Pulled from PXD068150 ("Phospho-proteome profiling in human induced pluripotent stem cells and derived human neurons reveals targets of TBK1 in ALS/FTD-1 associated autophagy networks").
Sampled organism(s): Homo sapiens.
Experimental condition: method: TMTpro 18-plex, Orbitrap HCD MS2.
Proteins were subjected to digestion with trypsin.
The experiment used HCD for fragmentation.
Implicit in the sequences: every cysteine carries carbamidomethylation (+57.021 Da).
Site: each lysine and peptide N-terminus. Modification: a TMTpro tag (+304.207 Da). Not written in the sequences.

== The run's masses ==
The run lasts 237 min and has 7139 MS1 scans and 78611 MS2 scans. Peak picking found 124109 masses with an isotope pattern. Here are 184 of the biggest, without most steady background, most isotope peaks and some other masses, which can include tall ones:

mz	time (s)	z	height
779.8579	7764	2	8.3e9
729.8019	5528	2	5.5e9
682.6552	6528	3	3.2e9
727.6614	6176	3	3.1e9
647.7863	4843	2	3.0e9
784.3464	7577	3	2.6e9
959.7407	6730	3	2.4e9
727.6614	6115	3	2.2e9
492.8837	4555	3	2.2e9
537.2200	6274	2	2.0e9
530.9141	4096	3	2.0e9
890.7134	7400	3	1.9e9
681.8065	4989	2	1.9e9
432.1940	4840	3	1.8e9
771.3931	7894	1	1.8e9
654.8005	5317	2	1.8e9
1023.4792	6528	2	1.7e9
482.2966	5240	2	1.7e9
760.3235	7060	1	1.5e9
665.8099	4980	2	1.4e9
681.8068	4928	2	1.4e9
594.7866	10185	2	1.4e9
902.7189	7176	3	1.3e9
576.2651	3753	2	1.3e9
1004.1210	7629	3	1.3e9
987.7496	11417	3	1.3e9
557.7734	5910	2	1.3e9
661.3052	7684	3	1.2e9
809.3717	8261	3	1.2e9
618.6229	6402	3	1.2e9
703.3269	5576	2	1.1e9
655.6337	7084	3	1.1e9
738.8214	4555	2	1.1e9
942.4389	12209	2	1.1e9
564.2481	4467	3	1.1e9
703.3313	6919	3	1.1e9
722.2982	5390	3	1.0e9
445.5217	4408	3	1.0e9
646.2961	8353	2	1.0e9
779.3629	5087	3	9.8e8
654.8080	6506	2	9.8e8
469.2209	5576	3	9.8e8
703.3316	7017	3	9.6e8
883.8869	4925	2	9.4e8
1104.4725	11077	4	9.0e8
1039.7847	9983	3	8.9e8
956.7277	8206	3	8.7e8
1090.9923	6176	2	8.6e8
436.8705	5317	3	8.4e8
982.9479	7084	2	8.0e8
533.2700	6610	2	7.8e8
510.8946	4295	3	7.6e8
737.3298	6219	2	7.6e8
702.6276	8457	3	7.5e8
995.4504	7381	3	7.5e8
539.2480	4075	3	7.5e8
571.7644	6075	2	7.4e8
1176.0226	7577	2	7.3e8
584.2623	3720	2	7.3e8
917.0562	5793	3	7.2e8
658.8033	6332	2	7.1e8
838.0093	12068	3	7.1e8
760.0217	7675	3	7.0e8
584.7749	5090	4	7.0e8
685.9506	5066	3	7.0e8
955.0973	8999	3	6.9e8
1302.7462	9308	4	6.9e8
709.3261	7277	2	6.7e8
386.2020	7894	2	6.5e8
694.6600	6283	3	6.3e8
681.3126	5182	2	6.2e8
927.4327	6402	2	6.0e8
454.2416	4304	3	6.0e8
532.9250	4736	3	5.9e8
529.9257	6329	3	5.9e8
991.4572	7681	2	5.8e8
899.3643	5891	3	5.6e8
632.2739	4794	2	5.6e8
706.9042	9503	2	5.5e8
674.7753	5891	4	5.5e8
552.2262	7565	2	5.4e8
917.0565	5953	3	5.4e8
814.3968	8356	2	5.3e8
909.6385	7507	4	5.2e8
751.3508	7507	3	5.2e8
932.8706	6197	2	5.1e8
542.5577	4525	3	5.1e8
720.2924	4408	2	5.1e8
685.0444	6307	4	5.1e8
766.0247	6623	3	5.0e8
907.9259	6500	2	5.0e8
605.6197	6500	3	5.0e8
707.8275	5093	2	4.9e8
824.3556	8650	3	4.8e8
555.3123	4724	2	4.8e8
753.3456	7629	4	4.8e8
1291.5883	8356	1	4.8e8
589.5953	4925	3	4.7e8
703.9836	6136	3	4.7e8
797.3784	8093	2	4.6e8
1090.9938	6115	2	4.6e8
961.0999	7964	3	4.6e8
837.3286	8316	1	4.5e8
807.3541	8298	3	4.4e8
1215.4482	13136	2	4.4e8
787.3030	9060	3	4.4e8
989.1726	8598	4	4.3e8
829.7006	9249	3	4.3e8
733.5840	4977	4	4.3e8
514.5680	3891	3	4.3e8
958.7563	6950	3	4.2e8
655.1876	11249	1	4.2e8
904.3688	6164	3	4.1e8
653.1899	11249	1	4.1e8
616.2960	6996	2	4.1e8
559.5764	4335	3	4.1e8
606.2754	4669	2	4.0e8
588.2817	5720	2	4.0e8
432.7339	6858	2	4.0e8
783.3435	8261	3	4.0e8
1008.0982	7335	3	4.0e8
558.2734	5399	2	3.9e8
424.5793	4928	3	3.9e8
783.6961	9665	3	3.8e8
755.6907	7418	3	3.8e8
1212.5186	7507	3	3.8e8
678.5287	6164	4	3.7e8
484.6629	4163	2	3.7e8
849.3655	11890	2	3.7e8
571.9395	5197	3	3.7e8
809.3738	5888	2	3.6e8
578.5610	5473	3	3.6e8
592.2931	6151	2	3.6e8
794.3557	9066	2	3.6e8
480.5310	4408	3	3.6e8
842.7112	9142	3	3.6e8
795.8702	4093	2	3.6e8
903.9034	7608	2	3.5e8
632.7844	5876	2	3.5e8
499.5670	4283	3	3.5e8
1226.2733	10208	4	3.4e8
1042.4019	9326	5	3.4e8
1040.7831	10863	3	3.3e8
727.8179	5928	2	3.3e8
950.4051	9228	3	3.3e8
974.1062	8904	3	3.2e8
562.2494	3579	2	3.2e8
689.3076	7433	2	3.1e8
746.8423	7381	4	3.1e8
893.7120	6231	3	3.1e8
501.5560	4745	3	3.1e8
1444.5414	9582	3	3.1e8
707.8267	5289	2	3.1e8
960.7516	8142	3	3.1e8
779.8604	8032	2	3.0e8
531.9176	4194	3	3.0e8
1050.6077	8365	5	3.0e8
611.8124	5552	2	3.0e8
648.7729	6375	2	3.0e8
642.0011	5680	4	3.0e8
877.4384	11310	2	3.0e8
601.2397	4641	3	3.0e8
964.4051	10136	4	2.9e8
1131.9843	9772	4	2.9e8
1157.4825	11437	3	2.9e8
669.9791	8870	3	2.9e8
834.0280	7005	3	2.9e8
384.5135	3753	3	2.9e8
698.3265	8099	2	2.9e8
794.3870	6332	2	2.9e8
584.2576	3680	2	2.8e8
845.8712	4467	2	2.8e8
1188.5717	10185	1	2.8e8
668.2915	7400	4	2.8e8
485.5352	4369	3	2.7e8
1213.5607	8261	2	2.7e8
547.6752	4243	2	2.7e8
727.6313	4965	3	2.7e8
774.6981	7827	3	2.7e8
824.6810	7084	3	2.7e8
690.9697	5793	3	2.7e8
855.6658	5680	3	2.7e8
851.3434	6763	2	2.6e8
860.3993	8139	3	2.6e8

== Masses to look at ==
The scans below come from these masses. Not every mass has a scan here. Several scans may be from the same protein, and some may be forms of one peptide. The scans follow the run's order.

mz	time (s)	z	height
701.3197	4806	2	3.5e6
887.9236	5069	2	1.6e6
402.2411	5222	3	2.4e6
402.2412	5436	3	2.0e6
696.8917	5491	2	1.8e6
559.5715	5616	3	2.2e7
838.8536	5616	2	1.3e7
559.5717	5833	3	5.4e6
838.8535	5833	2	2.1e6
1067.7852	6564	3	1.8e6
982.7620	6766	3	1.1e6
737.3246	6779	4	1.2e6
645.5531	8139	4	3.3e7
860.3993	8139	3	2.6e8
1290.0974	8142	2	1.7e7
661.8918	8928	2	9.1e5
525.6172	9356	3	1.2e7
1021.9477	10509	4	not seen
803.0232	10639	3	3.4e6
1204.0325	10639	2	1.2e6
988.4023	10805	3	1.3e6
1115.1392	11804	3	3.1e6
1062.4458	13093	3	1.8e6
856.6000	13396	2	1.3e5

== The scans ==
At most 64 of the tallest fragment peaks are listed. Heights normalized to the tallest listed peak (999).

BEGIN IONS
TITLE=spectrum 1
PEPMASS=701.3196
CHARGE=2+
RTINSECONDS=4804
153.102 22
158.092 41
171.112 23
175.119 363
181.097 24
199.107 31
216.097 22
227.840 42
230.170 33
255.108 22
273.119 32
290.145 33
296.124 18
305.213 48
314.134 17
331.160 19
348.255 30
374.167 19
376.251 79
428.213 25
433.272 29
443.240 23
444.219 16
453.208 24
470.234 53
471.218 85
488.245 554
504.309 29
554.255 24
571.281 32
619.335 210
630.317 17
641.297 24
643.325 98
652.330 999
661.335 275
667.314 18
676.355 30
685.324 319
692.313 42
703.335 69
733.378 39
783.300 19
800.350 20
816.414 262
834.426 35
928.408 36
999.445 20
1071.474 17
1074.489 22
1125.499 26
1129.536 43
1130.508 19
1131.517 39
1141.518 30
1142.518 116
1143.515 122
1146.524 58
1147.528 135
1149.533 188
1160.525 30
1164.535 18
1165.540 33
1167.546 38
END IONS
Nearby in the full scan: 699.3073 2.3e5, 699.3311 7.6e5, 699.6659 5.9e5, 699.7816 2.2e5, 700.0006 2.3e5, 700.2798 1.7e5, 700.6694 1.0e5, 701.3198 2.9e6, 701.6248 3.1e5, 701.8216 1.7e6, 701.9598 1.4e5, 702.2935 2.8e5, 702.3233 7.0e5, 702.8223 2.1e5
First choice: AGADGGT[+79.9663]PTDR
Estimated confidence: 99%
From: Zinc finger CCCH domain-containing protein 4 (ZC3H4, Q9UPT8)
Peaks accounted for:
  175.119 y1
  290.145 y2
  488.245 y4
  783.300 y7
  376.251 b1
  433.272 b2
  504.309 b3
  619.335 b4
  676.355 b5
  733.378 b6
  158.092 y1-NH3
  273.119 y2-NH3
  374.167 y3-NH3
  470.234 y4-H2O
  471.218 y4-NH3
  571.281 y5-H3PO4
  685.324 y7-H3PO4
  800.350 y8-H3PO4
  928.408 y10-H3PO4
  816.414 b7-H3PO4
  1129.536 b10-H3PO4
  348.255 a1
  652.330 parent-H3PO4 2+
  692.313 parent-H2O 2+
  171.112 int. PT-CO
  181.097 int. PT-H2O
  199.107 int. PT
  296.124 int. PTD-H2O
  314.134 int. PTD
  305.213 whole tag

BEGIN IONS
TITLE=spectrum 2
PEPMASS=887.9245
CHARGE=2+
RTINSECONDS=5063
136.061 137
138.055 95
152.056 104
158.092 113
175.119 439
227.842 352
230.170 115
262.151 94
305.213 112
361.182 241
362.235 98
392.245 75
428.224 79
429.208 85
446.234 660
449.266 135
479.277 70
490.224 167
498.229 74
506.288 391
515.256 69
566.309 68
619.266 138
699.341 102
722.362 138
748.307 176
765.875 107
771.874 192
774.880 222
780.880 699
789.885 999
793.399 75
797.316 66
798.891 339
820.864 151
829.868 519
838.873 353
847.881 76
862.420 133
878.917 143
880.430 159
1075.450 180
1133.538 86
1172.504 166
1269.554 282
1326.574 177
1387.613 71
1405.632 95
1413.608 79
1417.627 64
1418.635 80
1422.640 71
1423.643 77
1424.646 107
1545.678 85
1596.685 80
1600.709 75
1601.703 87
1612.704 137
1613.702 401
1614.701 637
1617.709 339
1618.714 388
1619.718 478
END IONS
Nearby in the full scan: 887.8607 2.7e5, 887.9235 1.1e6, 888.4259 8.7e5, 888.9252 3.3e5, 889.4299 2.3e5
First choice: GSGPPPTEEEEGER
Estimated confidence: 99%
From: Zinc finger CCCH domain-containing protein 4 (ZC3H4, Q9UPT8)
Peaks accounted for:
  175.119 y1
  361.182 y3
  490.224 y4
  619.266 y5
  748.307 y6
  1075.450 y9
  1172.504 y10
  1269.554 y11
  1326.574 y12
  1413.608 y13
  362.235 b1
  449.266 b2
  506.288 b3
  158.092 y1-NH3
  878.917 parent-H2O 2+
  305.213 whole tag

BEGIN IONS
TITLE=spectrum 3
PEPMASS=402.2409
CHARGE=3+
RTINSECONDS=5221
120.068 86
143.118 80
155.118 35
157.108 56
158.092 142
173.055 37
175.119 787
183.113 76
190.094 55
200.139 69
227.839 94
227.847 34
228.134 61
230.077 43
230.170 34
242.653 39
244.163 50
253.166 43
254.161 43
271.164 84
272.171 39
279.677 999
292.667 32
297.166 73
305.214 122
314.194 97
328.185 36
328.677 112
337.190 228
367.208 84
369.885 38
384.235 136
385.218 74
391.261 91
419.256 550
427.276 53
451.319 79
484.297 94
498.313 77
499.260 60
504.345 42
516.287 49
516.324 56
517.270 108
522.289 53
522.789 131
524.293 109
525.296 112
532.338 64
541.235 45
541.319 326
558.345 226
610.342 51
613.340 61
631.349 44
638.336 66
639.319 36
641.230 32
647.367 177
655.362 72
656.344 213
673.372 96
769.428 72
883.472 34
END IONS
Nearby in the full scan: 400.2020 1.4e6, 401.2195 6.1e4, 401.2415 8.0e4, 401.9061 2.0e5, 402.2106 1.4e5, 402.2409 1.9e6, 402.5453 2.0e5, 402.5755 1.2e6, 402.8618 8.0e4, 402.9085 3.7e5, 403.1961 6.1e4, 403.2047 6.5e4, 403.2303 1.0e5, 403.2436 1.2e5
First choice: NLN[+0.9840]GGLRR
Estimated confidence: 98%
From: DNA mismatch repair protein Msh6 (MSH6, P52701)
Peaks accounted for:
  175.119 y1
  558.345 y5
  279.677 y5 2+
  673.372 y6
  337.190 y6 2+
  419.256 b1
  532.338 b2
  647.367 b3
  157.108 y1-H2O
  158.092 y1-NH3
  314.194 y2-NH3
  427.276 y3-NH3
  484.297 y4-NH3
  242.653 y4-NH3 2+
  541.319 y5-NH3
  271.164 y5-NH3 2+
  656.344 y6-NH3
  328.677 y6-NH3 2+
  769.428 y7-NH3
  385.218 y7-NH3 2+
  391.261 a1
  504.345 a2
  173.055 int. N[+0.9840]G
  228.134 int. GGL
  230.077 int. N[+0.9840]GG
  384.235 int. GGLR
  305.214 whole tag

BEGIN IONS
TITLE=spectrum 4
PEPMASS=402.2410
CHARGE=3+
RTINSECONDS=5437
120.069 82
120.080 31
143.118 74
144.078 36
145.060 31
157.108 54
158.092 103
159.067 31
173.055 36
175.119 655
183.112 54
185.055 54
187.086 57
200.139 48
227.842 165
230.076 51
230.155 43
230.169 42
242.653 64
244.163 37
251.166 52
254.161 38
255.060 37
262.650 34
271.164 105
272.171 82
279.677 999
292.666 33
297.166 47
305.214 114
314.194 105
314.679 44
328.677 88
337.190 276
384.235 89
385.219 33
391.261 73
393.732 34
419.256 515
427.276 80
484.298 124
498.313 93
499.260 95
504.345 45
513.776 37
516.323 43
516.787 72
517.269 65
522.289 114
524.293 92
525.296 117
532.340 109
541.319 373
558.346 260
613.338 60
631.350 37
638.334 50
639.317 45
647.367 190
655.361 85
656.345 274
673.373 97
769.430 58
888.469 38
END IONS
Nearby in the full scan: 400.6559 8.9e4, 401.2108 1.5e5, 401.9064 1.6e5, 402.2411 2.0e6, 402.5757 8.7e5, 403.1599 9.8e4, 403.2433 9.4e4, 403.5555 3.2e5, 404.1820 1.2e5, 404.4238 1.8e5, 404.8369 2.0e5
The same precursor as scan 3, but 4 min later. Shared peaks include that scan's b1, b2, b3, y1, y5, y5 2+, y6 and y6 2+.
First choice: NLN[+0.9840]GGLRR
Estimated confidence: 99%
From: DNA mismatch repair protein Msh6 (MSH6, P52701)
Peaks accounted for:
  175.119 y1
  251.166 y4 2+
  558.346 y5
  279.677 y5 2+
  673.373 y6
  337.190 y6 2+
  393.732 y7 2+
  419.256 b1
  532.340 b2
  647.367 b3
  157.108 y1-H2O
  158.092 y1-NH3
  314.194 y2-NH3
  427.276 y3-NH3
  484.298 y4-NH3
  242.653 y4-NH3 2+
  541.319 y5-NH3
  271.164 y5-NH3 2+
  656.345 y6-NH3
  328.677 y6-NH3 2+
  769.430 y7-NH3
  385.219 y7-NH3 2+
  391.261 a1
  504.345 a2
  145.060 int. N[+0.9840]G-CO
  173.055 int. N[+0.9840]G
  230.076 int. N[+0.9840]GG
  384.235 int. GGLR
  305.214 whole tag

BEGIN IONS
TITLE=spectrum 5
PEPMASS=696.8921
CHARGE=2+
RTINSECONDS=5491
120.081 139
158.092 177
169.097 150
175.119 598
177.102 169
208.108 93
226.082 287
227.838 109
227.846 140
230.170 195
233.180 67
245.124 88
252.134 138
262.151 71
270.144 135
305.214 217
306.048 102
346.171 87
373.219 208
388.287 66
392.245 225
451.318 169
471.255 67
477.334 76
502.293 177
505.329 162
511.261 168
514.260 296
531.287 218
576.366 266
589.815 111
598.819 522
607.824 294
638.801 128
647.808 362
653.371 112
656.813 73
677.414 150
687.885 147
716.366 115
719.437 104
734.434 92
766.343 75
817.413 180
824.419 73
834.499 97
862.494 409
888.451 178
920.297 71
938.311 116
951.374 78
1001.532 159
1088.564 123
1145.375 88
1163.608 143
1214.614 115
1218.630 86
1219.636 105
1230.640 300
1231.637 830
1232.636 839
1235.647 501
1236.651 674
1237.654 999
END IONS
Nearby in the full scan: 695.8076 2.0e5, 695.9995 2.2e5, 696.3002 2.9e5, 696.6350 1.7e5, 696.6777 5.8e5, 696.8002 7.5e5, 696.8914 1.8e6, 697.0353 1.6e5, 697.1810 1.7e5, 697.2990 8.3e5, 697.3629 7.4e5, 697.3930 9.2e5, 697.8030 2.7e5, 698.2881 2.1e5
First choice: SLATGQPATSR
Estimated confidence: 99%
From: Proline-rich protein 12 (PRR12, Q9ULL5)
Peaks accounted for:
  175.119 y1
  262.151 y2
  531.287 y5
  716.366 y7
  817.413 y8
  888.451 y9
  1001.532 y10
  392.245 b1
  505.329 b2
  576.366 b3
  677.414 b4
  734.434 b5
  862.494 b6
  158.092 y1-NH3
  245.124 y2-NH3
  346.171 y3-NH3
  514.260 y5-NH3
  477.334 a2
  834.499 a6
  687.885 parent-H2O 2+
  252.134 int. PAT-H2O
  270.144 int. PAT
  305.214 whole tag

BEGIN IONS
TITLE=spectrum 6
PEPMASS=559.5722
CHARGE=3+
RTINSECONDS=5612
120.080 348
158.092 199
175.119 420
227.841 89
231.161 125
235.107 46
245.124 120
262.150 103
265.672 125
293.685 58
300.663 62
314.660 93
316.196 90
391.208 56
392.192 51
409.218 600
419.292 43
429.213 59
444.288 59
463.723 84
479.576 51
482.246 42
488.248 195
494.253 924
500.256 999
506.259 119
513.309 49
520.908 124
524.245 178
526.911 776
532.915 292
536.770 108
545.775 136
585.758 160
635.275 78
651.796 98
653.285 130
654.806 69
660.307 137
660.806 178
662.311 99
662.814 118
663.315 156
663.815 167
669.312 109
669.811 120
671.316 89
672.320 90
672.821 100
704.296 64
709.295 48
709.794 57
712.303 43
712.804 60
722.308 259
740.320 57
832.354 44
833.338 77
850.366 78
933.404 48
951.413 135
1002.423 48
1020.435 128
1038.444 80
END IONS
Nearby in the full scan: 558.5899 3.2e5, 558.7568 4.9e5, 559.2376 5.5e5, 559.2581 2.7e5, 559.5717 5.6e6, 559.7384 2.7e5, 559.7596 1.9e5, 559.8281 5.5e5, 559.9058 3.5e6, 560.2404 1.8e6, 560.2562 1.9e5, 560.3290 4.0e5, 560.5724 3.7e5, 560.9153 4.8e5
First choice: RS[+79.9663]TQS[+79.9663]EDFSR
Estimated confidence: 99%
From: Ras GTPase-activating protein nGAP (RASAL2, Q9UJF2)
Peaks accounted for:
  175.119 y1
  262.150 y2
  409.218 y3
  524.245 y4
  653.285 y5
  231.161 b1 2+
  314.660 b2 2+
  429.213 b4 2+
  158.092 y1-NH3
  245.124 y2-NH3
  391.208 y3-H2O
  392.192 y3-NH3
  635.275 y5-H2O
  722.308 y6-H3PO4
  850.366 y7-H3PO4
  951.413 y8-H3PO4
  265.672 b2-H3PO4 2+
  316.196 b3-H3PO4 2+
  463.723 b5-H3PO4 2+
  585.758 b7-H3PO4 2+
  526.911 parent-H3PO4 3+
  235.107 int. FS
  120.080 F immonium

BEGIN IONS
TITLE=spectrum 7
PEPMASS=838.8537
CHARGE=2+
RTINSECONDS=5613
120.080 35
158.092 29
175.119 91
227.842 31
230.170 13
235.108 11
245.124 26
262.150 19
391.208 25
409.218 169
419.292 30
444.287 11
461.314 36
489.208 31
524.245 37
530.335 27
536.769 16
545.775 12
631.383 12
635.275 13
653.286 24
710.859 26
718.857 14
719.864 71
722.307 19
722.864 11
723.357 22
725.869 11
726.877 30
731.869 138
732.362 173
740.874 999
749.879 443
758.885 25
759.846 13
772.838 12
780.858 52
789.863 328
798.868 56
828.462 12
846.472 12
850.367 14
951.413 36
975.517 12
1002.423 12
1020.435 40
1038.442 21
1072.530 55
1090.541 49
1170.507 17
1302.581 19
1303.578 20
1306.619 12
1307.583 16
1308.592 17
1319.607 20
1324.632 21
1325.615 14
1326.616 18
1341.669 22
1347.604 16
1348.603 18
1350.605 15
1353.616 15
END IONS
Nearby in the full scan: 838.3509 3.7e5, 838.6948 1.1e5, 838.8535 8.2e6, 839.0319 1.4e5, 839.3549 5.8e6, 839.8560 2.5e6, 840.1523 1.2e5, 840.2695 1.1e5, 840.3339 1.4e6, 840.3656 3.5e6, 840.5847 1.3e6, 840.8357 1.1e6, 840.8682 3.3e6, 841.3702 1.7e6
Same neutral mass as scan 6, in a different charge state and at about the same time. Recurring here: that scan's y1, y2, y3, y4 and y5.
First choice: RS[+79.9663]TQS[+79.9663]EDFSR
Estimated confidence: 90%
Alternatives: RS[+79.9663]TQSEDFS[+79.9663]R (confidence 10%)
The doubt is over which residue is modified.
From: Ras GTPase-activating protein nGAP (RASAL2, Q9UJF2)
Peaks accounted for (top candidate):
  175.119 y1
  262.150 y2
  409.218 y3
  524.245 y4
  653.286 y5
  461.314 b1
  158.092 y1-NH3
  245.124 y2-NH3
  391.208 y3-H2O
  635.275 y5-H2O
  722.307 y6-H3PO4
  850.367 y7-H3PO4
  951.413 y8-H3PO4
  530.335 b2-H3PO4
  631.383 b3-H3PO4
  1170.507 b7-H3PO4
  789.863 parent-H3PO4 2+
  120.080 F immonium

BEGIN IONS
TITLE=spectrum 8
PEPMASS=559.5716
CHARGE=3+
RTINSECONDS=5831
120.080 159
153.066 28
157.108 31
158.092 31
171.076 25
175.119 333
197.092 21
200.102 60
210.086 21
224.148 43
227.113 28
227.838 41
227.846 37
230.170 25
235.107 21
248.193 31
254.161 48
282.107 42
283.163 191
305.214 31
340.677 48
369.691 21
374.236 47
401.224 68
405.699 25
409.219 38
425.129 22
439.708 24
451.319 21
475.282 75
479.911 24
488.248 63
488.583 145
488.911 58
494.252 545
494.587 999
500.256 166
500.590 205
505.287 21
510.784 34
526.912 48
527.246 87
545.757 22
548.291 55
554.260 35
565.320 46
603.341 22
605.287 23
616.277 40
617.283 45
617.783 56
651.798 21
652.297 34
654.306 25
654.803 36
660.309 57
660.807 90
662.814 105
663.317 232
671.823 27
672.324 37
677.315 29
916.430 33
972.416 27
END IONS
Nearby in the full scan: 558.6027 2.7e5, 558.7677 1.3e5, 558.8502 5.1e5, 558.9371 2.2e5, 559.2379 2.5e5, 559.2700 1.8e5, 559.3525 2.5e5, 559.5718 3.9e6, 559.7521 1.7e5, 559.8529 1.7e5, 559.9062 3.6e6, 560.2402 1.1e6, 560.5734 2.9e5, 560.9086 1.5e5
First choice: S[+79.9663]TQS[+79.9663]EDFSRR
Estimated confidence: 90%
Alternatives: ST[+79.9663]QS[+79.9663]EDFSRR (confidence 5%)
The doubt is over which residue is modified.
From: Ras GTPase-activating protein nGAP (RASAL2, Q9UJF2)
Peaks accounted for (top candidate):
  175.119 y1
  565.320 y4
  283.163 y4 2+
  340.677 y5 2+
  157.108 y1-H2O
  158.092 y1-NH3
  401.224 y3-NH3
  548.291 y4-NH3
  663.317 y5-NH3
  439.708 y7-H3PO4 2+
  554.260 y9-H3PO4 2+
  475.282 b2-H3PO4
  603.341 b3-H3PO4
  526.912 parent-H3PO4 3+
  120.080 F immonium
  305.214 whole tag
  527.246 parent-H3PO4 3+ isotope

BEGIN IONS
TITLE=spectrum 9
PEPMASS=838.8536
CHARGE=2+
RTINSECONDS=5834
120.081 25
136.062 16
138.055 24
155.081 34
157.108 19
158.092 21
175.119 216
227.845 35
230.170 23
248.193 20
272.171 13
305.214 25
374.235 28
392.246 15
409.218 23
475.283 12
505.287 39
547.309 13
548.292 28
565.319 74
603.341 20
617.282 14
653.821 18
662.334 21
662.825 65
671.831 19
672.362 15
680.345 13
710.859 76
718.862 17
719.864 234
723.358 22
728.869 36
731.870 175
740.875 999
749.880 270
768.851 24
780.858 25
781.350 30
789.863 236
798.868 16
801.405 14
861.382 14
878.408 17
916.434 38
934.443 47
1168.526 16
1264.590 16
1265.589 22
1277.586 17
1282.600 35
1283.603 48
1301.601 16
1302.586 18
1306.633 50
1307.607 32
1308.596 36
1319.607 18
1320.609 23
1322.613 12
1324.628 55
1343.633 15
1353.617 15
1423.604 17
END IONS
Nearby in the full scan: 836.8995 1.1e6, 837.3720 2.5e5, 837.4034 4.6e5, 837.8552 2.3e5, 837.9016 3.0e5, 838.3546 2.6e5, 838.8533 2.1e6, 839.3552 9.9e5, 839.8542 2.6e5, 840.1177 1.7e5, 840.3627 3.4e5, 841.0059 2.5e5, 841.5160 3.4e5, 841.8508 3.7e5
First choice: ST[+79.9663]QS[+79.9663]EDFSRR
Estimated confidence: 45%
Alternatives: ST[+79.9663]QSEDFS[+79.9663]RR (confidence 25%); S[+79.9663]TQS[+79.9663]EDFSRR (confidence 20%); S[+79.9663]TQSEDFS[+79.9663]RR (confidence 10%)
The doubt is over which residue is modified.
From: Ras GTPase-activating protein nGAP (RASAL2, Q9UJF2)
Peaks accounted for (top candidate):
  175.119 y1
  565.319 y4
  680.345 y5
  392.246 b1
  157.108 y1-H2O
  158.092 y1-NH3
  547.309 y4-H2O
  548.292 y4-NH3
  662.334 y5-H2O
  878.408 y7-H3PO4
  475.283 b2-H3PO4
  603.341 b3-H3PO4
  789.863 parent-H3PO4 2+
  120.081 F immonium
  305.214 whole tag

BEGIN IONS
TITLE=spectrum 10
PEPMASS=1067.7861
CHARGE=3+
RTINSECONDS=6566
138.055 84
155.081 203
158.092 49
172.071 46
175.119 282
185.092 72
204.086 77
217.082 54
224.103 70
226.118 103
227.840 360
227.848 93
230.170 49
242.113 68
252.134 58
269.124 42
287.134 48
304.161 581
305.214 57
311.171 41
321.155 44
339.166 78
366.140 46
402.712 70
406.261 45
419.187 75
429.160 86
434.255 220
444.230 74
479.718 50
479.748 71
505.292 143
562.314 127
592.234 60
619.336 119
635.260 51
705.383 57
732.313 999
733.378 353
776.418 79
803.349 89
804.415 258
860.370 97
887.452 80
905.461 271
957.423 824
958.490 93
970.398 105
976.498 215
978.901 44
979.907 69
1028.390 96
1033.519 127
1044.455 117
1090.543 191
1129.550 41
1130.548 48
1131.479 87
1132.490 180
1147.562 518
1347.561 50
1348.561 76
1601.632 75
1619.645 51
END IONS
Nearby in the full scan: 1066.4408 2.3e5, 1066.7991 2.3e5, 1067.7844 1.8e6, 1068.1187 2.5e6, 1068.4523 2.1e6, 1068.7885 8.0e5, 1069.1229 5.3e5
First choice: EAGGNATAGGGPPGS[+79.9663]SSDSESSPGAPSEDER
Estimated confidence: 35%
Alternatives: EAGGNATAGGGPPGSS[+79.9663]SDSESSPGAPSEDER (confidence 30%); EAGGNATAGGGPPGSSS[+79.9663]DSESSPGAPSEDER (confidence 30%)
The doubt is over which residue is modified.
From: Proline-rich protein 12 (PRR12, Q9ULL5)
Peaks accounted for (top candidate):
  175.119 y1
  304.161 y2
  419.187 y3
  635.260 y5
  732.313 y6
  803.349 y7
  860.370 y8
  957.423 y9
  1044.455 y10
  1131.479 y11
  1347.561 y13
  434.255 b1
  505.292 b2
  562.314 b3
  619.336 b4
  733.378 b5
  804.415 b6
  905.461 b7
  976.498 b8
  1033.519 b9
  1090.543 b10
  1147.562 b11
  158.092 y1-NH3
  287.134 y2-NH3
  978.901 y20-H3PO4 2+
  887.452 b7-H2O
  958.490 b8-H2O
  1129.550 b11-H2O
  406.261 a1
  705.383 a5
  776.418 a6
  155.081 int. GP
  172.071 int. GN
  185.092 int. SP
  217.082 int. SE
  224.103 int. SPG-H2O
  226.118 int. PGA
  242.113 int. SPG
  252.134 int. GPP
  269.124 int. GGGP
  429.160 int. PSED
  305.214 whole tag
  1130.548 b11-H2O isotope
  1348.561 y13 isotope

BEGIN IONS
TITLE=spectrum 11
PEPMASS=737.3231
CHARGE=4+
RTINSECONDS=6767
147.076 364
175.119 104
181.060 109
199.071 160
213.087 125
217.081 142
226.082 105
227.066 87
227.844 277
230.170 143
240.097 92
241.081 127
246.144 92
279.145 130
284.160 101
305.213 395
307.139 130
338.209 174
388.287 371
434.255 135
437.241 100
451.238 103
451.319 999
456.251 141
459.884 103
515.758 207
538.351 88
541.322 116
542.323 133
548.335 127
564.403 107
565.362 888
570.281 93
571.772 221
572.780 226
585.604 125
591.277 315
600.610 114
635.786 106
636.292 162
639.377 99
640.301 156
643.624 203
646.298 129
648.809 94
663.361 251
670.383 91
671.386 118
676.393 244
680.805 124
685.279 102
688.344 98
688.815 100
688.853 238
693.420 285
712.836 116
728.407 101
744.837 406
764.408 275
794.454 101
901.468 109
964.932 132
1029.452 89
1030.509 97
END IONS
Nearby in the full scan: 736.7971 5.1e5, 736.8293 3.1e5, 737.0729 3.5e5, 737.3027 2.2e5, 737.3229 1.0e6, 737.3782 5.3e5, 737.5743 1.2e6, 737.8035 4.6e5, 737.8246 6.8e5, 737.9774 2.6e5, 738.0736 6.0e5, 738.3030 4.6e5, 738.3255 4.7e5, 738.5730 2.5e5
First choice: ETQTHENM[+15.9949]S[+79.9663]QLS[+79.9663]EEEQNK
Estimated confidence: 98%
From: Kanadaptin (SLC4A1AP, Q9BWU0)
Peaks accounted for:
  451.319 y1
  565.362 y2
  693.420 y3
  434.255 b1
  663.361 b3
  764.408 b4
  901.468 b5
  451.238 b5 2+
  1030.509 b6
  515.758 b6 2+
  572.780 b7 2+
  646.298 b8 2+
  548.335 y2-NH3
  676.393 y3-NH3
  680.805 b9-H3PO4 2+
  305.213 whole tag

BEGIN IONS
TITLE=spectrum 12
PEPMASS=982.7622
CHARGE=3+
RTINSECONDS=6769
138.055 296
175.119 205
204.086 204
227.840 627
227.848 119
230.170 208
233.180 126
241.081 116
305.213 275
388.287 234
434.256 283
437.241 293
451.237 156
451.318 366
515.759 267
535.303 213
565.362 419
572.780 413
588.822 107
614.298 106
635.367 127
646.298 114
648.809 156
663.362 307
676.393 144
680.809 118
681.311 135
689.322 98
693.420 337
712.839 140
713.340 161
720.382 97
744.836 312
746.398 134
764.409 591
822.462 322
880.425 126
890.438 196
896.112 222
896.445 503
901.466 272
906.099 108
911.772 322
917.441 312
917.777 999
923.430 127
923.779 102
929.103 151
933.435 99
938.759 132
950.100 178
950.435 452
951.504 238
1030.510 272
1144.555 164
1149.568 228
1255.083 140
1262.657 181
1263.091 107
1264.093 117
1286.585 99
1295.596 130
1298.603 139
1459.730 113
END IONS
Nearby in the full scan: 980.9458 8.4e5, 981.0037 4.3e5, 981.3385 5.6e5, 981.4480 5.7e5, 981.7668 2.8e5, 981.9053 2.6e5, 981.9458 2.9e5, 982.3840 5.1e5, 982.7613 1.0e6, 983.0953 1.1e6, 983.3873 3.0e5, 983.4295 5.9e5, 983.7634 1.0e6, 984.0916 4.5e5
The same neutral mass as scan 11, in a different charge state and at about the same time. Shared peaks include that scan's b5 2+, b6, b6 2+, b7 2+, b8 2+, y1, y2 and y3.
First choice: ETQTHENM[+15.9949]S[+79.9663]QLS[+79.9663]EEEQNK
Estimated confidence: 99%
From: Kanadaptin (SLC4A1AP, Q9BWU0)
Peaks accounted for:
  451.318 y1
  565.362 y2
  693.420 y3
  822.462 y4
  951.504 y5
  434.256 b1
  535.303 b2
  663.362 b3
  764.409 b4
  901.466 b5
  451.237 b5 2+
  1030.510 b6
  515.759 b6 2+
  1144.555 b7
  572.780 b7 2+
  646.298 b8 2+
  676.393 y3-NH3
  1149.568 y7-H3PO4
  1262.657 y8-H3PO4
  746.398 b4-H2O
  635.367 a3
  950.100 parent-H3PO4 3+
  305.213 whole tag
  950.435 parent-H3PO4 3+ isotope

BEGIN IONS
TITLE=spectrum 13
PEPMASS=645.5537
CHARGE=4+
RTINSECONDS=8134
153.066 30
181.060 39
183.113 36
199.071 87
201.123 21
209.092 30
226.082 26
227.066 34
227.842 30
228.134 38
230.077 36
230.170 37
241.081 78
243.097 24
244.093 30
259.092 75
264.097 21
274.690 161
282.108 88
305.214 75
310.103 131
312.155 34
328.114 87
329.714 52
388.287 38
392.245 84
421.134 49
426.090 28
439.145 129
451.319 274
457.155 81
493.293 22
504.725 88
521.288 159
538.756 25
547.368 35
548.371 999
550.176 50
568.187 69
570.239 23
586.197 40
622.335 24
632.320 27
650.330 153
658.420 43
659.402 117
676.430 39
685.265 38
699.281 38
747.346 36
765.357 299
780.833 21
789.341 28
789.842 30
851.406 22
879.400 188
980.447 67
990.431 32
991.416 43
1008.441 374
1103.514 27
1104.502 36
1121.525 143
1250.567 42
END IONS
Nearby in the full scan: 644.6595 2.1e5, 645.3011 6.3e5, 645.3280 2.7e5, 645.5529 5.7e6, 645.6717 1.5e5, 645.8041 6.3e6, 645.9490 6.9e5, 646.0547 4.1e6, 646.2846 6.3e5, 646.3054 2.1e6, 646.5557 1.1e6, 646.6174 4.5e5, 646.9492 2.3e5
First choice: SEEDNEIES[+79.9663]EEEVQPK
Estimated confidence: 99%
From: DNA mismatch repair protein Msh6 (MSH6, P52701)
Peaks accounted for:
  451.319 y1
  548.371 y2
  274.690 y2 2+
  676.430 y3
  392.245 b1
  521.288 b2
  650.330 b3
  765.357 b4
  879.400 b5
  1008.441 b6
  1121.525 b7
  1250.567 b8
  658.420 y3-H2O
  659.402 y3-NH3
  632.320 b3-H2O
  747.346 b4-H2O
  990.431 b6-H2O
  991.416 b6-NH3
  1103.514 b7-H2O
  1104.502 b7-NH3
  493.293 a2
  622.335 a3
  851.406 a5
  980.447 a6
  226.082 int. NE-H2O
  228.134 int. VQ
  230.077 int. DN
  241.081 int. EE-H2O
  244.093 int. NE
  259.092 int. EE
  426.090 int. ES[+79.9663]E
  305.214 whole tag

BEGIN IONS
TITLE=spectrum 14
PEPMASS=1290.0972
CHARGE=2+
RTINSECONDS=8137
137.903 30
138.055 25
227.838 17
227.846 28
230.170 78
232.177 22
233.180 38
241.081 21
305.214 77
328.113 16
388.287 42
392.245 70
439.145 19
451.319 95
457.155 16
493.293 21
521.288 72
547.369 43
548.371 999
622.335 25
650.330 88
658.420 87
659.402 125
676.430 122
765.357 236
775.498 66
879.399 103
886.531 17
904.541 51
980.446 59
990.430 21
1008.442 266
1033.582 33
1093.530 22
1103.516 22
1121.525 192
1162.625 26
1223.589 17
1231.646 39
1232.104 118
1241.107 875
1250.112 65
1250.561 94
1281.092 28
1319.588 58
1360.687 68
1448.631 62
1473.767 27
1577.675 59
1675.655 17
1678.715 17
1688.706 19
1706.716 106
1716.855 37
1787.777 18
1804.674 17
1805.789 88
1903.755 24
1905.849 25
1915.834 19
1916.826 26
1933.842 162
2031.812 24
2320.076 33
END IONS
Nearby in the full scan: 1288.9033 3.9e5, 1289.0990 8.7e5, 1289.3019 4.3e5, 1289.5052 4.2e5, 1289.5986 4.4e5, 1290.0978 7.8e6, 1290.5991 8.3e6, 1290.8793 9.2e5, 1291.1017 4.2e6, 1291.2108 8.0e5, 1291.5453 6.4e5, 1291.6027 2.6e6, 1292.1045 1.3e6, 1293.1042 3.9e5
The same neutral mass as scan 13, at another charge and at about the same time. The peaks in common include that scan's b4, b5, b6, b7, b8, y1, y2 and y3.
First choice: SEEDNEIES[+79.9663]EEEVQPK
Estimated confidence: 99%
From: DNA mismatch repair protein Msh6 (MSH6, P52701)
Peaks accounted for:
  451.319 y1
  548.371 y2
  676.430 y3
  775.498 y4
  904.541 y5
  1033.582 y6
  1162.625 y7
  392.245 b1
  521.288 b2
  650.330 b3
  765.357 b4
  879.399 b5
  1008.442 b6
  1121.525 b7
  1250.561 b8
  1675.655 b11
  1903.755 b13
  2031.812 b14
  658.420 y3-H2O
  659.402 y3-NH3
  886.531 y5-H2O
  1231.646 y8-H3PO4
  1360.687 y9-H3PO4
  1473.767 y10-H3PO4
  1716.855 y12-H3PO4
  990.430 b6-H2O
  1103.516 b7-H2O
  1319.588 b9-H3PO4
  1448.631 b10-H3PO4
  1577.675 b11-H3PO4
  1706.716 b12-H3PO4
  1805.789 b13-H3PO4
  1933.842 b14-H3PO4
  493.293 a2
  622.335 a3
  980.446 a6
  1093.530 a7
  1241.107 parent-H3PO4 2+
  1281.092 parent-H2O 2+
  305.214 whole tag

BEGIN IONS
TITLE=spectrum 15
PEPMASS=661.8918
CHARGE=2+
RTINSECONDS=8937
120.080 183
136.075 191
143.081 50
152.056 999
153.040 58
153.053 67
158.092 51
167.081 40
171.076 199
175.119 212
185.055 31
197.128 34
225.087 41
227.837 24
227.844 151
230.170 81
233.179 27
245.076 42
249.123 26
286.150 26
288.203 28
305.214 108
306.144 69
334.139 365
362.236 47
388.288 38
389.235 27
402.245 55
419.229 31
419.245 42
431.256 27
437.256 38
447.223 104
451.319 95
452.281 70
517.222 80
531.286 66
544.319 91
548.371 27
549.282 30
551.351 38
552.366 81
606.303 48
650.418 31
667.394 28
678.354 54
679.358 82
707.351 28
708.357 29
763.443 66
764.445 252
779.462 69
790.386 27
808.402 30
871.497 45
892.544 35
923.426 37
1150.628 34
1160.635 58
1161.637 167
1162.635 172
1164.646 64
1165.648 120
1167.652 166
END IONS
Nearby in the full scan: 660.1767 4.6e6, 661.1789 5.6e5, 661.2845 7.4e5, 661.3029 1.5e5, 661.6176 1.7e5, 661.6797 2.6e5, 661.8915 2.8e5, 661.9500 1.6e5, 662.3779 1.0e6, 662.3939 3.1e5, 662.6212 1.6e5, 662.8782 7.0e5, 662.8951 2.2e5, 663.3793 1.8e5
First choice: FVVELQQR
Estimated confidence: 90%
From: Mitotic spindle assembly checkpoint protein MAD1 (MAD1L1, Q9Y6D9)
Peaks accounted for:
  175.119 y1
  544.319 y4
  871.497 y7
  452.281 b1
  551.351 b2
  650.418 b3
  779.462 b4
  892.544 b5
  158.092 y1-NH3
  286.150 y2-NH3
  120.080 F immonium
  305.214 whole tag

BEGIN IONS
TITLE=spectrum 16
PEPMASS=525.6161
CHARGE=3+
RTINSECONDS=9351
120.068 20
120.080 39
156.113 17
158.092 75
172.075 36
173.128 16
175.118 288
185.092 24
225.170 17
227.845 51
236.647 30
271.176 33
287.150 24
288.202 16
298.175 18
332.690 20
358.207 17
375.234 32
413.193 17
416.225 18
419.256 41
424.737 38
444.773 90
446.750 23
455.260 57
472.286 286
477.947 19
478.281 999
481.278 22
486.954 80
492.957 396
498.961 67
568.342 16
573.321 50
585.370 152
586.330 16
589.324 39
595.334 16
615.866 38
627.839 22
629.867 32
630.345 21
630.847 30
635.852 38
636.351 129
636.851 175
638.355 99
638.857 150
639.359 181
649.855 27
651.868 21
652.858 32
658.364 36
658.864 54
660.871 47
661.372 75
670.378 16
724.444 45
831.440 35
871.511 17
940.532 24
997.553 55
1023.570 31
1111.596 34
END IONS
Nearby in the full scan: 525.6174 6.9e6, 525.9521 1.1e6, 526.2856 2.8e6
First choice: NTS[+79.9663]FRLPSLR
Estimated confidence: 65%
Alternatives: NT[+79.9663]SFRLPSLR (confidence 35%)
The doubt is over which residue is modified.
From: Ras GTPase-activating protein nGAP (RASAL2, Q9UJF2)
Peaks accounted for (top candidate):
  175.118 y1
  288.202 y2
  375.234 y3
  472.286 y4
  236.647 y4 2+
  585.370 y5
  444.773 y7 2+
  419.256 b1
  158.092 y1-NH3
  271.176 y2-NH3
  358.207 y3-NH3
  455.260 y4-NH3
  568.342 y5-NH3
  724.444 y6-NH3
  871.511 y7-NH3
  589.324 b3-H3PO4
  446.750 b5-H3PO4 2+
  595.334 b8-H3PO4 2+
  492.957 parent-H3PO4 3+
  298.175 int. LPS
  120.080 F immonium

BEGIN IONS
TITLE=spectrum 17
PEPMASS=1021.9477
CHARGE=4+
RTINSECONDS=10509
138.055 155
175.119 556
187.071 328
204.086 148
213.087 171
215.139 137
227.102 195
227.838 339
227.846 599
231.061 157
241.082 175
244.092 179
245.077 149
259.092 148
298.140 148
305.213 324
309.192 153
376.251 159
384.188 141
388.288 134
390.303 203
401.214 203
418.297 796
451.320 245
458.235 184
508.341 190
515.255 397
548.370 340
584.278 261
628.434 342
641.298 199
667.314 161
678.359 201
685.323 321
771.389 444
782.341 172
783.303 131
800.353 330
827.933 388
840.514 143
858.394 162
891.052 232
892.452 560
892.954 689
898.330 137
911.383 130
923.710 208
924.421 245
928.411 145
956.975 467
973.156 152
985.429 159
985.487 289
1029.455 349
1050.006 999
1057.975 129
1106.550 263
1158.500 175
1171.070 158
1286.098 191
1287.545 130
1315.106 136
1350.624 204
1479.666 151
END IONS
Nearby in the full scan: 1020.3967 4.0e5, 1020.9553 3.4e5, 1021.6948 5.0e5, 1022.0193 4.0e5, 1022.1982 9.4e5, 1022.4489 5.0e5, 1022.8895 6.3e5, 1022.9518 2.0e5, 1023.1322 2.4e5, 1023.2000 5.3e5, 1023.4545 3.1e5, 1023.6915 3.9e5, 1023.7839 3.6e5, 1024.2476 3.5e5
First choice: LPLPDDREDGELEEGELEDDGAEETQDTS[+79.9663]GGPER selected as M+1
Estimated confidence: 95%
From: Zinc finger CCCH domain-containing protein 4 (ZC3H4, Q9UPT8)
Peaks accounted for:
  175.119 y1
  401.214 y3
  458.235 y4
  515.255 y5
  783.303 y7
  898.330 y8
  418.297 b1
  628.434 b3
  840.514 b5
  678.359 b9 2+
  771.389 b11 2+
  827.933 b12 2+
  892.452 b13 2+
  956.975 b14 2+
  985.487 b15 2+
  1050.006 b16 2+
  1106.550 b17 2+
  1171.070 b18 2+
  1286.098 b20 2+
  384.188 y3-NH3
  584.278 y6-H3PO4
  685.323 y7-H3PO4
  800.353 y8-H3PO4
  928.411 y9-H3PO4
  1029.455 y10-H3PO4
  1158.500 y11-H3PO4
  1287.545 y12-H3PO4
  390.303 a1
  187.071 int. GE
  213.087 int. PD
  227.102 int. PE
  231.061 int. DD
  241.082 int. EE-H2O
  244.092 int. QD
  245.077 int. ED
  259.092 int. EE
  305.213 whole tag
  892.954 b13 2+ isotope

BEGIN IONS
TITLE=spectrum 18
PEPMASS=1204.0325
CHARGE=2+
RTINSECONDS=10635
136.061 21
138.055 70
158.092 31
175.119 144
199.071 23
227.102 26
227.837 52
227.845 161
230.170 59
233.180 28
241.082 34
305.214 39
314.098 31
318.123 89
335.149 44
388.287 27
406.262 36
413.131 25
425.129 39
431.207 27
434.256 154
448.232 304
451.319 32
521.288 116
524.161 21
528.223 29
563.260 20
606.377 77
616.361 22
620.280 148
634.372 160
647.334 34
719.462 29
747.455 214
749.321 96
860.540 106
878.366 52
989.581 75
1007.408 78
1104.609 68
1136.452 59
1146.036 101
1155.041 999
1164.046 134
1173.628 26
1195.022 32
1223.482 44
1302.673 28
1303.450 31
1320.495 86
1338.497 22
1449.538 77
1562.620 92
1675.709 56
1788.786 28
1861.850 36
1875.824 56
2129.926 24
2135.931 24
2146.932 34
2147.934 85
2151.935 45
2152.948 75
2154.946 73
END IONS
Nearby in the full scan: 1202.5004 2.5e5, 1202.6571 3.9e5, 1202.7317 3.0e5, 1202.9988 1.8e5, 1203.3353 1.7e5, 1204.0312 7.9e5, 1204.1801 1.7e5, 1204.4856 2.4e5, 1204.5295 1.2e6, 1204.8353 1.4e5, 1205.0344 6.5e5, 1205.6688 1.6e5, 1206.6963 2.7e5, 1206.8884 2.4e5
First choice: ESLLLEDS[+79.9663]EEEEGDLCR
Estimated confidence: 99%
From: E3 ubiquitin-protein ligase MARCHF7 (MARCHF7, Q9H992)
Peaks accounted for:
  175.119 y1
  335.149 y2
  448.232 y3
  563.260 y4
  620.280 y5
  749.321 y6
  878.366 y7
  1007.408 y8
  1136.452 y9
  1303.450 y10
  434.256 b1
  521.288 b2
  634.372 b3
  747.455 b4
  860.540 b5
  989.581 b6
  1104.609 b7
  158.092 y1-NH3
  318.123 y2-NH3
  431.207 y3-NH3
  1320.495 y11-H3PO4
  1449.538 y12-H3PO4
  1562.620 y13-H3PO4
  1675.709 y14-H3PO4
  1788.786 y15-H3PO4
  1875.824 y16-H3PO4
  616.361 b3-H2O
  1173.628 b8-H3PO4
  1302.673 b9-H3PO4
  1861.850 b14-H3PO4
  406.262 a1
  606.377 a3
  719.462 a4
  1155.041 parent-H3PO4 2+
  1195.022 parent-H2O 2+
  305.214 whole tag

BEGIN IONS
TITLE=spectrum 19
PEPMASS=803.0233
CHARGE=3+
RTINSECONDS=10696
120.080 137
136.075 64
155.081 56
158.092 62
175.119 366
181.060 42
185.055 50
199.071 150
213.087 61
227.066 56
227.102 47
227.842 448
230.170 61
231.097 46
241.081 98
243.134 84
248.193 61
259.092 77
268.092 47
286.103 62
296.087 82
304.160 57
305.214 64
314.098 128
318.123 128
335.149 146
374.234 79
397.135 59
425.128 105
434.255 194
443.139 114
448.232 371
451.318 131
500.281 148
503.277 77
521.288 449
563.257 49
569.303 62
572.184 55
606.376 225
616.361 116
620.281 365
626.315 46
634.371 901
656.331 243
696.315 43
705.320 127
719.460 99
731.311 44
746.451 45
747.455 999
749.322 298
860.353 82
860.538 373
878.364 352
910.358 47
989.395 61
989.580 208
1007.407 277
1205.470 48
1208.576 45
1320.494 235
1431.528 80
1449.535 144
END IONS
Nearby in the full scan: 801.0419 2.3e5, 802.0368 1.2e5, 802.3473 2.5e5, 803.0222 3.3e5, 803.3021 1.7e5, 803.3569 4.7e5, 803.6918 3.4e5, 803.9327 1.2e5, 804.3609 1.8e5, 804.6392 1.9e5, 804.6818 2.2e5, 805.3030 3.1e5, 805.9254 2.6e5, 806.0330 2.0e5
The same neutral mass as scan 18, at another charge. Recurring here: that scan's y1, y2, y3, y4, y5, y6, y7 and y8.
First choice: ESLLLEDS[+79.9663]EEEEGDLCR
Estimated confidence: 99%
From: E3 ubiquitin-protein ligase MARCHF7 (MARCHF7, Q9H992)
Peaks accounted for:
  175.119 y1
  335.149 y2
  448.232 y3
  563.257 y4
  620.281 y5
  749.322 y6
  878.364 y7
  1007.407 y8
  434.255 b1
  521.288 b2
  634.371 b3
  747.455 b4
  860.538 b5
  989.580 b6
  158.092 y1-NH3
  318.123 y2-NH3
  731.311 y6-H2O
  860.353 y7-H2O
  989.395 y8-H2O
  1205.470 y10-H3PO4
  1320.494 y11-H3PO4
  1449.535 y12-H3PO4
  503.277 b2-H2O
  616.361 b3-H2O
  606.376 a3
  719.460 a4
  231.097 int. EE-CO
  241.081 int. EE-H2O
  243.134 int. LE
  259.092 int. EE
  305.214 whole tag

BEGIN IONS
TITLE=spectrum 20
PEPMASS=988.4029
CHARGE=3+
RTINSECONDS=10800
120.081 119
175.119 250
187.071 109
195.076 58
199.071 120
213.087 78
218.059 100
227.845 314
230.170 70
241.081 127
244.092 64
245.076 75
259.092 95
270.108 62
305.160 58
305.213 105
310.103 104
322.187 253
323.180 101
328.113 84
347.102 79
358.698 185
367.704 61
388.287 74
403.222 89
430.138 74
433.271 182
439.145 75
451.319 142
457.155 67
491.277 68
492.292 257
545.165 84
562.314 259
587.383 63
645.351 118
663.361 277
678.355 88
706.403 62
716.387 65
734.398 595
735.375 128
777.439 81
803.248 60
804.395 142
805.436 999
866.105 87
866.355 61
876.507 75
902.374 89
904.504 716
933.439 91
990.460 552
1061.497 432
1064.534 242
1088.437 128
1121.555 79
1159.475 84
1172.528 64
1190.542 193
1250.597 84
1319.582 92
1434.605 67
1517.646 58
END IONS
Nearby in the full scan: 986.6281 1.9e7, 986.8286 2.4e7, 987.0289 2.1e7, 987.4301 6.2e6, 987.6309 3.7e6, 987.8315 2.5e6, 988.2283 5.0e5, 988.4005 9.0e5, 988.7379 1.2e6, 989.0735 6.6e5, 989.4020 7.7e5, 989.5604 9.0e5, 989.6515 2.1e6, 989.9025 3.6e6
First choice: QETAAVCGET[+79.9663]DEEAGES[+79.9663]GGEGIFR
Estimated confidence: 99%
From: Proline-rich protein 12 (PRR12, Q9ULL5)
Peaks accounted for:
  175.119 y1
  322.187 y2
  492.292 y4
  678.355 y6
  735.375 y7
  902.374 y8
  1088.437 y10
  1159.475 y11
  433.271 b1
  562.314 b2
  663.361 b3
  734.398 b4
  805.436 b5
  904.504 b6
  1064.534 b7
  1121.555 b8
  1250.597 b9
  305.160 y2-NH3
  804.395 y8-H3PO4
  933.439 y9-H3PO4
  990.460 y10-H3PO4
  1061.497 y11-H3PO4
  1190.542 y12-H3PO4
  1319.582 y13-H3PO4
  1434.605 y14-H3PO4
  645.351 b3-H2O
  716.387 b4-H2O
  706.403 a4
  777.439 a5
  876.507 a6
  187.071 int. GE
  218.059 int. CG
  241.081 int. EE-H2O
  244.092 int. GGE
  245.076 int. DE
  259.092 int. EE
  347.102 int. CGE
  120.081 F immonium
  305.213 whole tag

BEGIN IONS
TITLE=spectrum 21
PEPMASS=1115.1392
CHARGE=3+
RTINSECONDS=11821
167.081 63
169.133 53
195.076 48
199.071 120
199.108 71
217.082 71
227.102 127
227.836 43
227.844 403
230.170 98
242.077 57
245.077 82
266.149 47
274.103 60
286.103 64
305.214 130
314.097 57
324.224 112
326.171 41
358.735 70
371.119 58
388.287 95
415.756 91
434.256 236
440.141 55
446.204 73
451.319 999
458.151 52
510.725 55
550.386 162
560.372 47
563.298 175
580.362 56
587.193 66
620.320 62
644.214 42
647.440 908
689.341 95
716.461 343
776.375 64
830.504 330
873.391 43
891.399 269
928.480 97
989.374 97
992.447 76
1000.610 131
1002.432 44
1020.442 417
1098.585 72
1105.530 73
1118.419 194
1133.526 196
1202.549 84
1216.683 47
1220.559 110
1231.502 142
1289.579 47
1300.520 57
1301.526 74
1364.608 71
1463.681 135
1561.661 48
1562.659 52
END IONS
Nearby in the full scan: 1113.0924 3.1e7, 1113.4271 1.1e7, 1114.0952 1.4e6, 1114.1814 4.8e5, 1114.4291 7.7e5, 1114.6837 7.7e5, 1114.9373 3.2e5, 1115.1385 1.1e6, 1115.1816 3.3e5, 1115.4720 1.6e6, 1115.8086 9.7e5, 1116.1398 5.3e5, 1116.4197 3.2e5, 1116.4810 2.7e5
First choice: EEGS[+79.9663]SDEISSGVGDS[+79.9663]ESEGLNS[+79.9663]PVK
Estimated confidence: 60%
Alternatives: EEGSS[+79.9663]DEISSGVGDS[+79.9663]ESEGLNS[+79.9663]PVK (confidence 30%)
The doubt is over which residue is modified.
From: DNA mismatch repair protein Msh6 (MSH6, P52701)
Peaks accounted for (top candidate):
  451.319 y1
  550.386 y2
  647.440 y3
  324.224 y3 2+
  928.480 y5
  1098.585 y7
  434.256 b1
  563.298 b2
  620.320 b3
  989.374 b6
  1118.419 b7
  1231.502 b8
  1561.661 b12
  716.461 y4-H3PO4
  358.735 y4-H3PO4 2+
  830.504 y5-H3PO4
  415.756 y5-H3PO4 2+
  1000.610 y7-H3PO4
  1216.683 y9-H3PO4
  689.341 b4-H3PO4
  776.375 b5-H3PO4
  891.399 b6-H3PO4
  1020.442 b7-H3PO4
  1133.526 b8-H3PO4
  1220.559 b9-H3PO4
  1300.520 b9-H2O
  1364.608 b11-H3PO4
  1463.681 b12-H3PO4
  199.071 int. ES-H2O
  217.082 int. ES
  245.077 int. DE
  274.103 int. SEG
  305.214 whole tag
  1301.526 b9-H2O isotope
  1562.659 b12 isotope

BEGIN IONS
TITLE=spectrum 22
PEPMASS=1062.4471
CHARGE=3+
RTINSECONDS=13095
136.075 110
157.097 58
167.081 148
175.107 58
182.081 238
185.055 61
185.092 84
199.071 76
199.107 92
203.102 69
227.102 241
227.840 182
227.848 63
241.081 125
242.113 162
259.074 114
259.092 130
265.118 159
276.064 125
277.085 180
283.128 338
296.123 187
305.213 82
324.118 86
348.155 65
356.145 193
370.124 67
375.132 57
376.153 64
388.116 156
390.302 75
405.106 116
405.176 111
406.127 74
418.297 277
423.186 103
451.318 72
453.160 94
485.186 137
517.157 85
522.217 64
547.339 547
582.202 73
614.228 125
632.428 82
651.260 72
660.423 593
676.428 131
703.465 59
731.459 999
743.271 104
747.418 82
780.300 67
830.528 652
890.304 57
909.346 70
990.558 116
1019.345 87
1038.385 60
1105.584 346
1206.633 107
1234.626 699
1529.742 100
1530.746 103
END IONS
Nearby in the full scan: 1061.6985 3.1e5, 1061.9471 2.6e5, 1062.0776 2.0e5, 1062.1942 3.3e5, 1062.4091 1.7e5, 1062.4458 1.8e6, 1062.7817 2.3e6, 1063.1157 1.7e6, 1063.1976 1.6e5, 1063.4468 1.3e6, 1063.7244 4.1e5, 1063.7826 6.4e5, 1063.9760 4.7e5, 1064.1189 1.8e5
First choice: LELAVCDEPS[+79.9663]EPEEEEEM[+15.9949]EVGTTY
Estimated confidence: 60%
Alternatives: LELAVCDEPSEPEEEEEM[+15.9949]EVGT[+79.9663]TY (confidence 25%); LELAVCDEPSEPEEEEEM[+15.9949]EVGTT[+79.9663]Y (confidence 5%)
The doubt is over which residue is modified.
From: DNA mismatch repair protein Msh6 (MSH6, P52701)
Peaks accounted for (top candidate):
  182.081 y1
  283.128 y2
  418.297 b1
  547.339 b2
  660.423 b3
  731.459 b4
  830.528 b5
  990.558 b6
  1105.584 b7
  1234.626 b8
  265.118 y2-H2O
  423.186 y4-H2O
  1529.742 b11-H3PO4
  390.302 a1
  632.428 a3
  703.465 a4
  1206.633 a8
  157.097 int. VG
  175.107 int. TT-CO
  185.092 int. TT-H2O
  199.107 int. EP-CO
  203.102 int. TT
  227.102 int. EP
  241.081 int. EE-H2O
  259.074 int. EM[+15.9949]-H2O
  259.092 int. EE
  276.064 int. CD
  277.085 int. EM[+15.9949]
  356.145 int. EPE
  375.132 int. VCD
  376.153 int. M[+15.9949]EV
  388.116 int. EEM[+15.9949]-H2O
  405.106 int. CDE
  406.127 int. EEM[+15.9949]
  485.186 int. EPEE
  614.228 int. PEEEE
  743.271 int. PEEEEE
  136.075 Y immonium
  305.213 whole tag
  1530.746 b11-H3PO4 isotope

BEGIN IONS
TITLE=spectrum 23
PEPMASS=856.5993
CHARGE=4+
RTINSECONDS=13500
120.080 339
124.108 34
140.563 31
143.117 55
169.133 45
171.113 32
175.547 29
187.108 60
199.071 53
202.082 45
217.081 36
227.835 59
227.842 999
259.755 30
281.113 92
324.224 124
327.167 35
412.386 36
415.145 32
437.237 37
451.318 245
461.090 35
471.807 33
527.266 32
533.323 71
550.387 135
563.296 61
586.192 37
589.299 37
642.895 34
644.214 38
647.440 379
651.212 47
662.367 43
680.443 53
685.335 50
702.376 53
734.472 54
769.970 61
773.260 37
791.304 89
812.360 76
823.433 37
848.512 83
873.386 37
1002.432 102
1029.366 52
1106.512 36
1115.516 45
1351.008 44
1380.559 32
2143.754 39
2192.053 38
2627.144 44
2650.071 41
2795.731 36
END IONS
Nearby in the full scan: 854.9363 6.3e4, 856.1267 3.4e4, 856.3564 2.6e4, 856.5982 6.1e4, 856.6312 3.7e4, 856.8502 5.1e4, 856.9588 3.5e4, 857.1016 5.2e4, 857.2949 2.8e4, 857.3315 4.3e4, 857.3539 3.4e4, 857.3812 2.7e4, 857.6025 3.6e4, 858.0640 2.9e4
First choice: EEGS[+79.9663]S[+79.9663]DEIS[+79.9663]S[+79.9663]GVGDSESEGLNSPVK
Estimated confidence: 10%
Alternatives: EEGS[+79.9663]S[+79.9663]DEISS[+79.9663]GVGDS[+79.9663]ESEGLNSPVK (confidence 10%); EEGS[+79.9663]S[+79.9663]DEIS[+79.9663]SGVGDS[+79.9663]ESEGLNSPVK (confidence 10%); EEGS[+79.9663]S[+79.9663]DEISS[+79.9663]GVGDSES[+79.9663]EGLNSPVK (confidence 5%)
The doubt is over which residue is modified.
From: DNA mismatch repair protein Msh6 (MSH6, P52701), if the peptide is right
Peaks accounted for (top candidate):
  451.318 y1
  550.387 y2
  647.440 y3
  324.224 y3 2+
  734.472 y4
  848.512 y5
  563.296 b2

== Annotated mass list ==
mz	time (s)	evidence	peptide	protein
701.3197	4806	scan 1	AGADGGT[+79.9663]PTDR	ZC3H4
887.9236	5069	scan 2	GSGPPPTEEEEGER	ZC3H4
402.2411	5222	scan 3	NLN[+0.9840]GGLRR	MSH6
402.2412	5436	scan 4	NLN[+0.9840]GGLRR	MSH6
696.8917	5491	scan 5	SLATGQPATSR	PRR12
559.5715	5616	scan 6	RS[+79.9663]TQS[+79.9663]EDFSR	RASAL2
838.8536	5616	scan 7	RS[+79.9663]TQS[+79.9663]EDFSR (site uncertain)	RASAL2
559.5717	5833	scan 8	S[+79.9663]TQS[+79.9663]EDFSRR (site uncertain)	RASAL2
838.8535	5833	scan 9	ST[+79.9663]QS[+79.9663]EDFSRR (site uncertain)	RASAL2
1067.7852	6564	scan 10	EAGGNATAGGGPPGS[+79.9663]SSDSESSPGAPSEDER (site uncertain)	PRR12
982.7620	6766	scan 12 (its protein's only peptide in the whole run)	ETQTHENM[+15.9949]S[+79.9663]QLS[+79.9663]EEEQNK	SLC4A1AP (rests on one peptide)
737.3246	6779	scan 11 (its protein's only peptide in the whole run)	ETQTHENM[+15.9949]S[+79.9663]QLS[+79.9663]EEEQNK	SLC4A1AP (rests on one peptide)
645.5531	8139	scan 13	SEEDNEIES[+79.9663]EEEVQPK	MSH6
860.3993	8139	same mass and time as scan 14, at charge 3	SEEDNEIES[+79.9663]EEEVQPK	MSH6
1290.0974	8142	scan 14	SEEDNEIES[+79.9663]EEEVQPK	MSH6
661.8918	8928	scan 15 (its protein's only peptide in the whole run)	FVVELQQR	MAD1L1 (rests on one peptide)
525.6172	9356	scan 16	NTS[+79.9663]FRLPSLR (site uncertain)	RASAL2
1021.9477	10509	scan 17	LPLPDDREDGELEEGELEDDGAEETQDTS[+79.9663]GGPER selected as M+1	ZC3H4
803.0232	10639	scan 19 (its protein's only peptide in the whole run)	ESLLLEDS[+79.9663]EEEEGDLCR	MARCHF7 (rests on one peptide)
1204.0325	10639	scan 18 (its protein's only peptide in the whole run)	ESLLLEDS[+79.9663]EEEEGDLCR	MARCHF7 (rests on one peptide)
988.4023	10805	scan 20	QETAAVCGET[+79.9663]DEEAGES[+79.9663]GGEGIFR	PRR12
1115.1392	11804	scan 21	EEGS[+79.9663]SDEISSGVGDS[+79.9663]ESEGLNS[+79.9663]PVK (site uncertain)	MSH6
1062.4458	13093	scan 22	LELAVCDEPS[+79.9663]EPEEEEEM[+15.9949]EVGTTY (site uncertain)	MSH6
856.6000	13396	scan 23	EEGS[+79.9663]S[+79.9663]DEIS[+79.9663]S[+79.9663]GVGDSESEGLNSPVK (only a guess)	MSH6, if the peptide is right

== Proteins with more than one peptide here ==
- Scans 1, 2 and 17: 3 peptides of Zinc finger CCCH domain-containing protein 4 (ZC3H4, Q9UPT8). These scans cover residues 48-81, 917-930 and 1204-1214 of its 1303 residues.
- Scans 3, 4, 13, 14, 21 and 22: 4 peptides of DNA mismatch repair protein Msh6 (MSH6, P52701). These scans cover residues 71-78, 191-214, 219-234 and 271-295 of its 1360 residues. Scan 23 may belong here too.
- Scans 5, 10 and 20: 3 peptides of Proline-rich protein 12 (PRR12, Q9ULL5). These scans cover residues 1552-1575, 1770-1780 and 1804-1834 of its 2036 residues.
- Scans 6, 7, 8, 9 and 16: 3 peptides of Ras GTPase-activating protein nGAP (RASAL2, Q9UJF2). These scans cover residues 63-72 and 837-847 of its 1139 residues.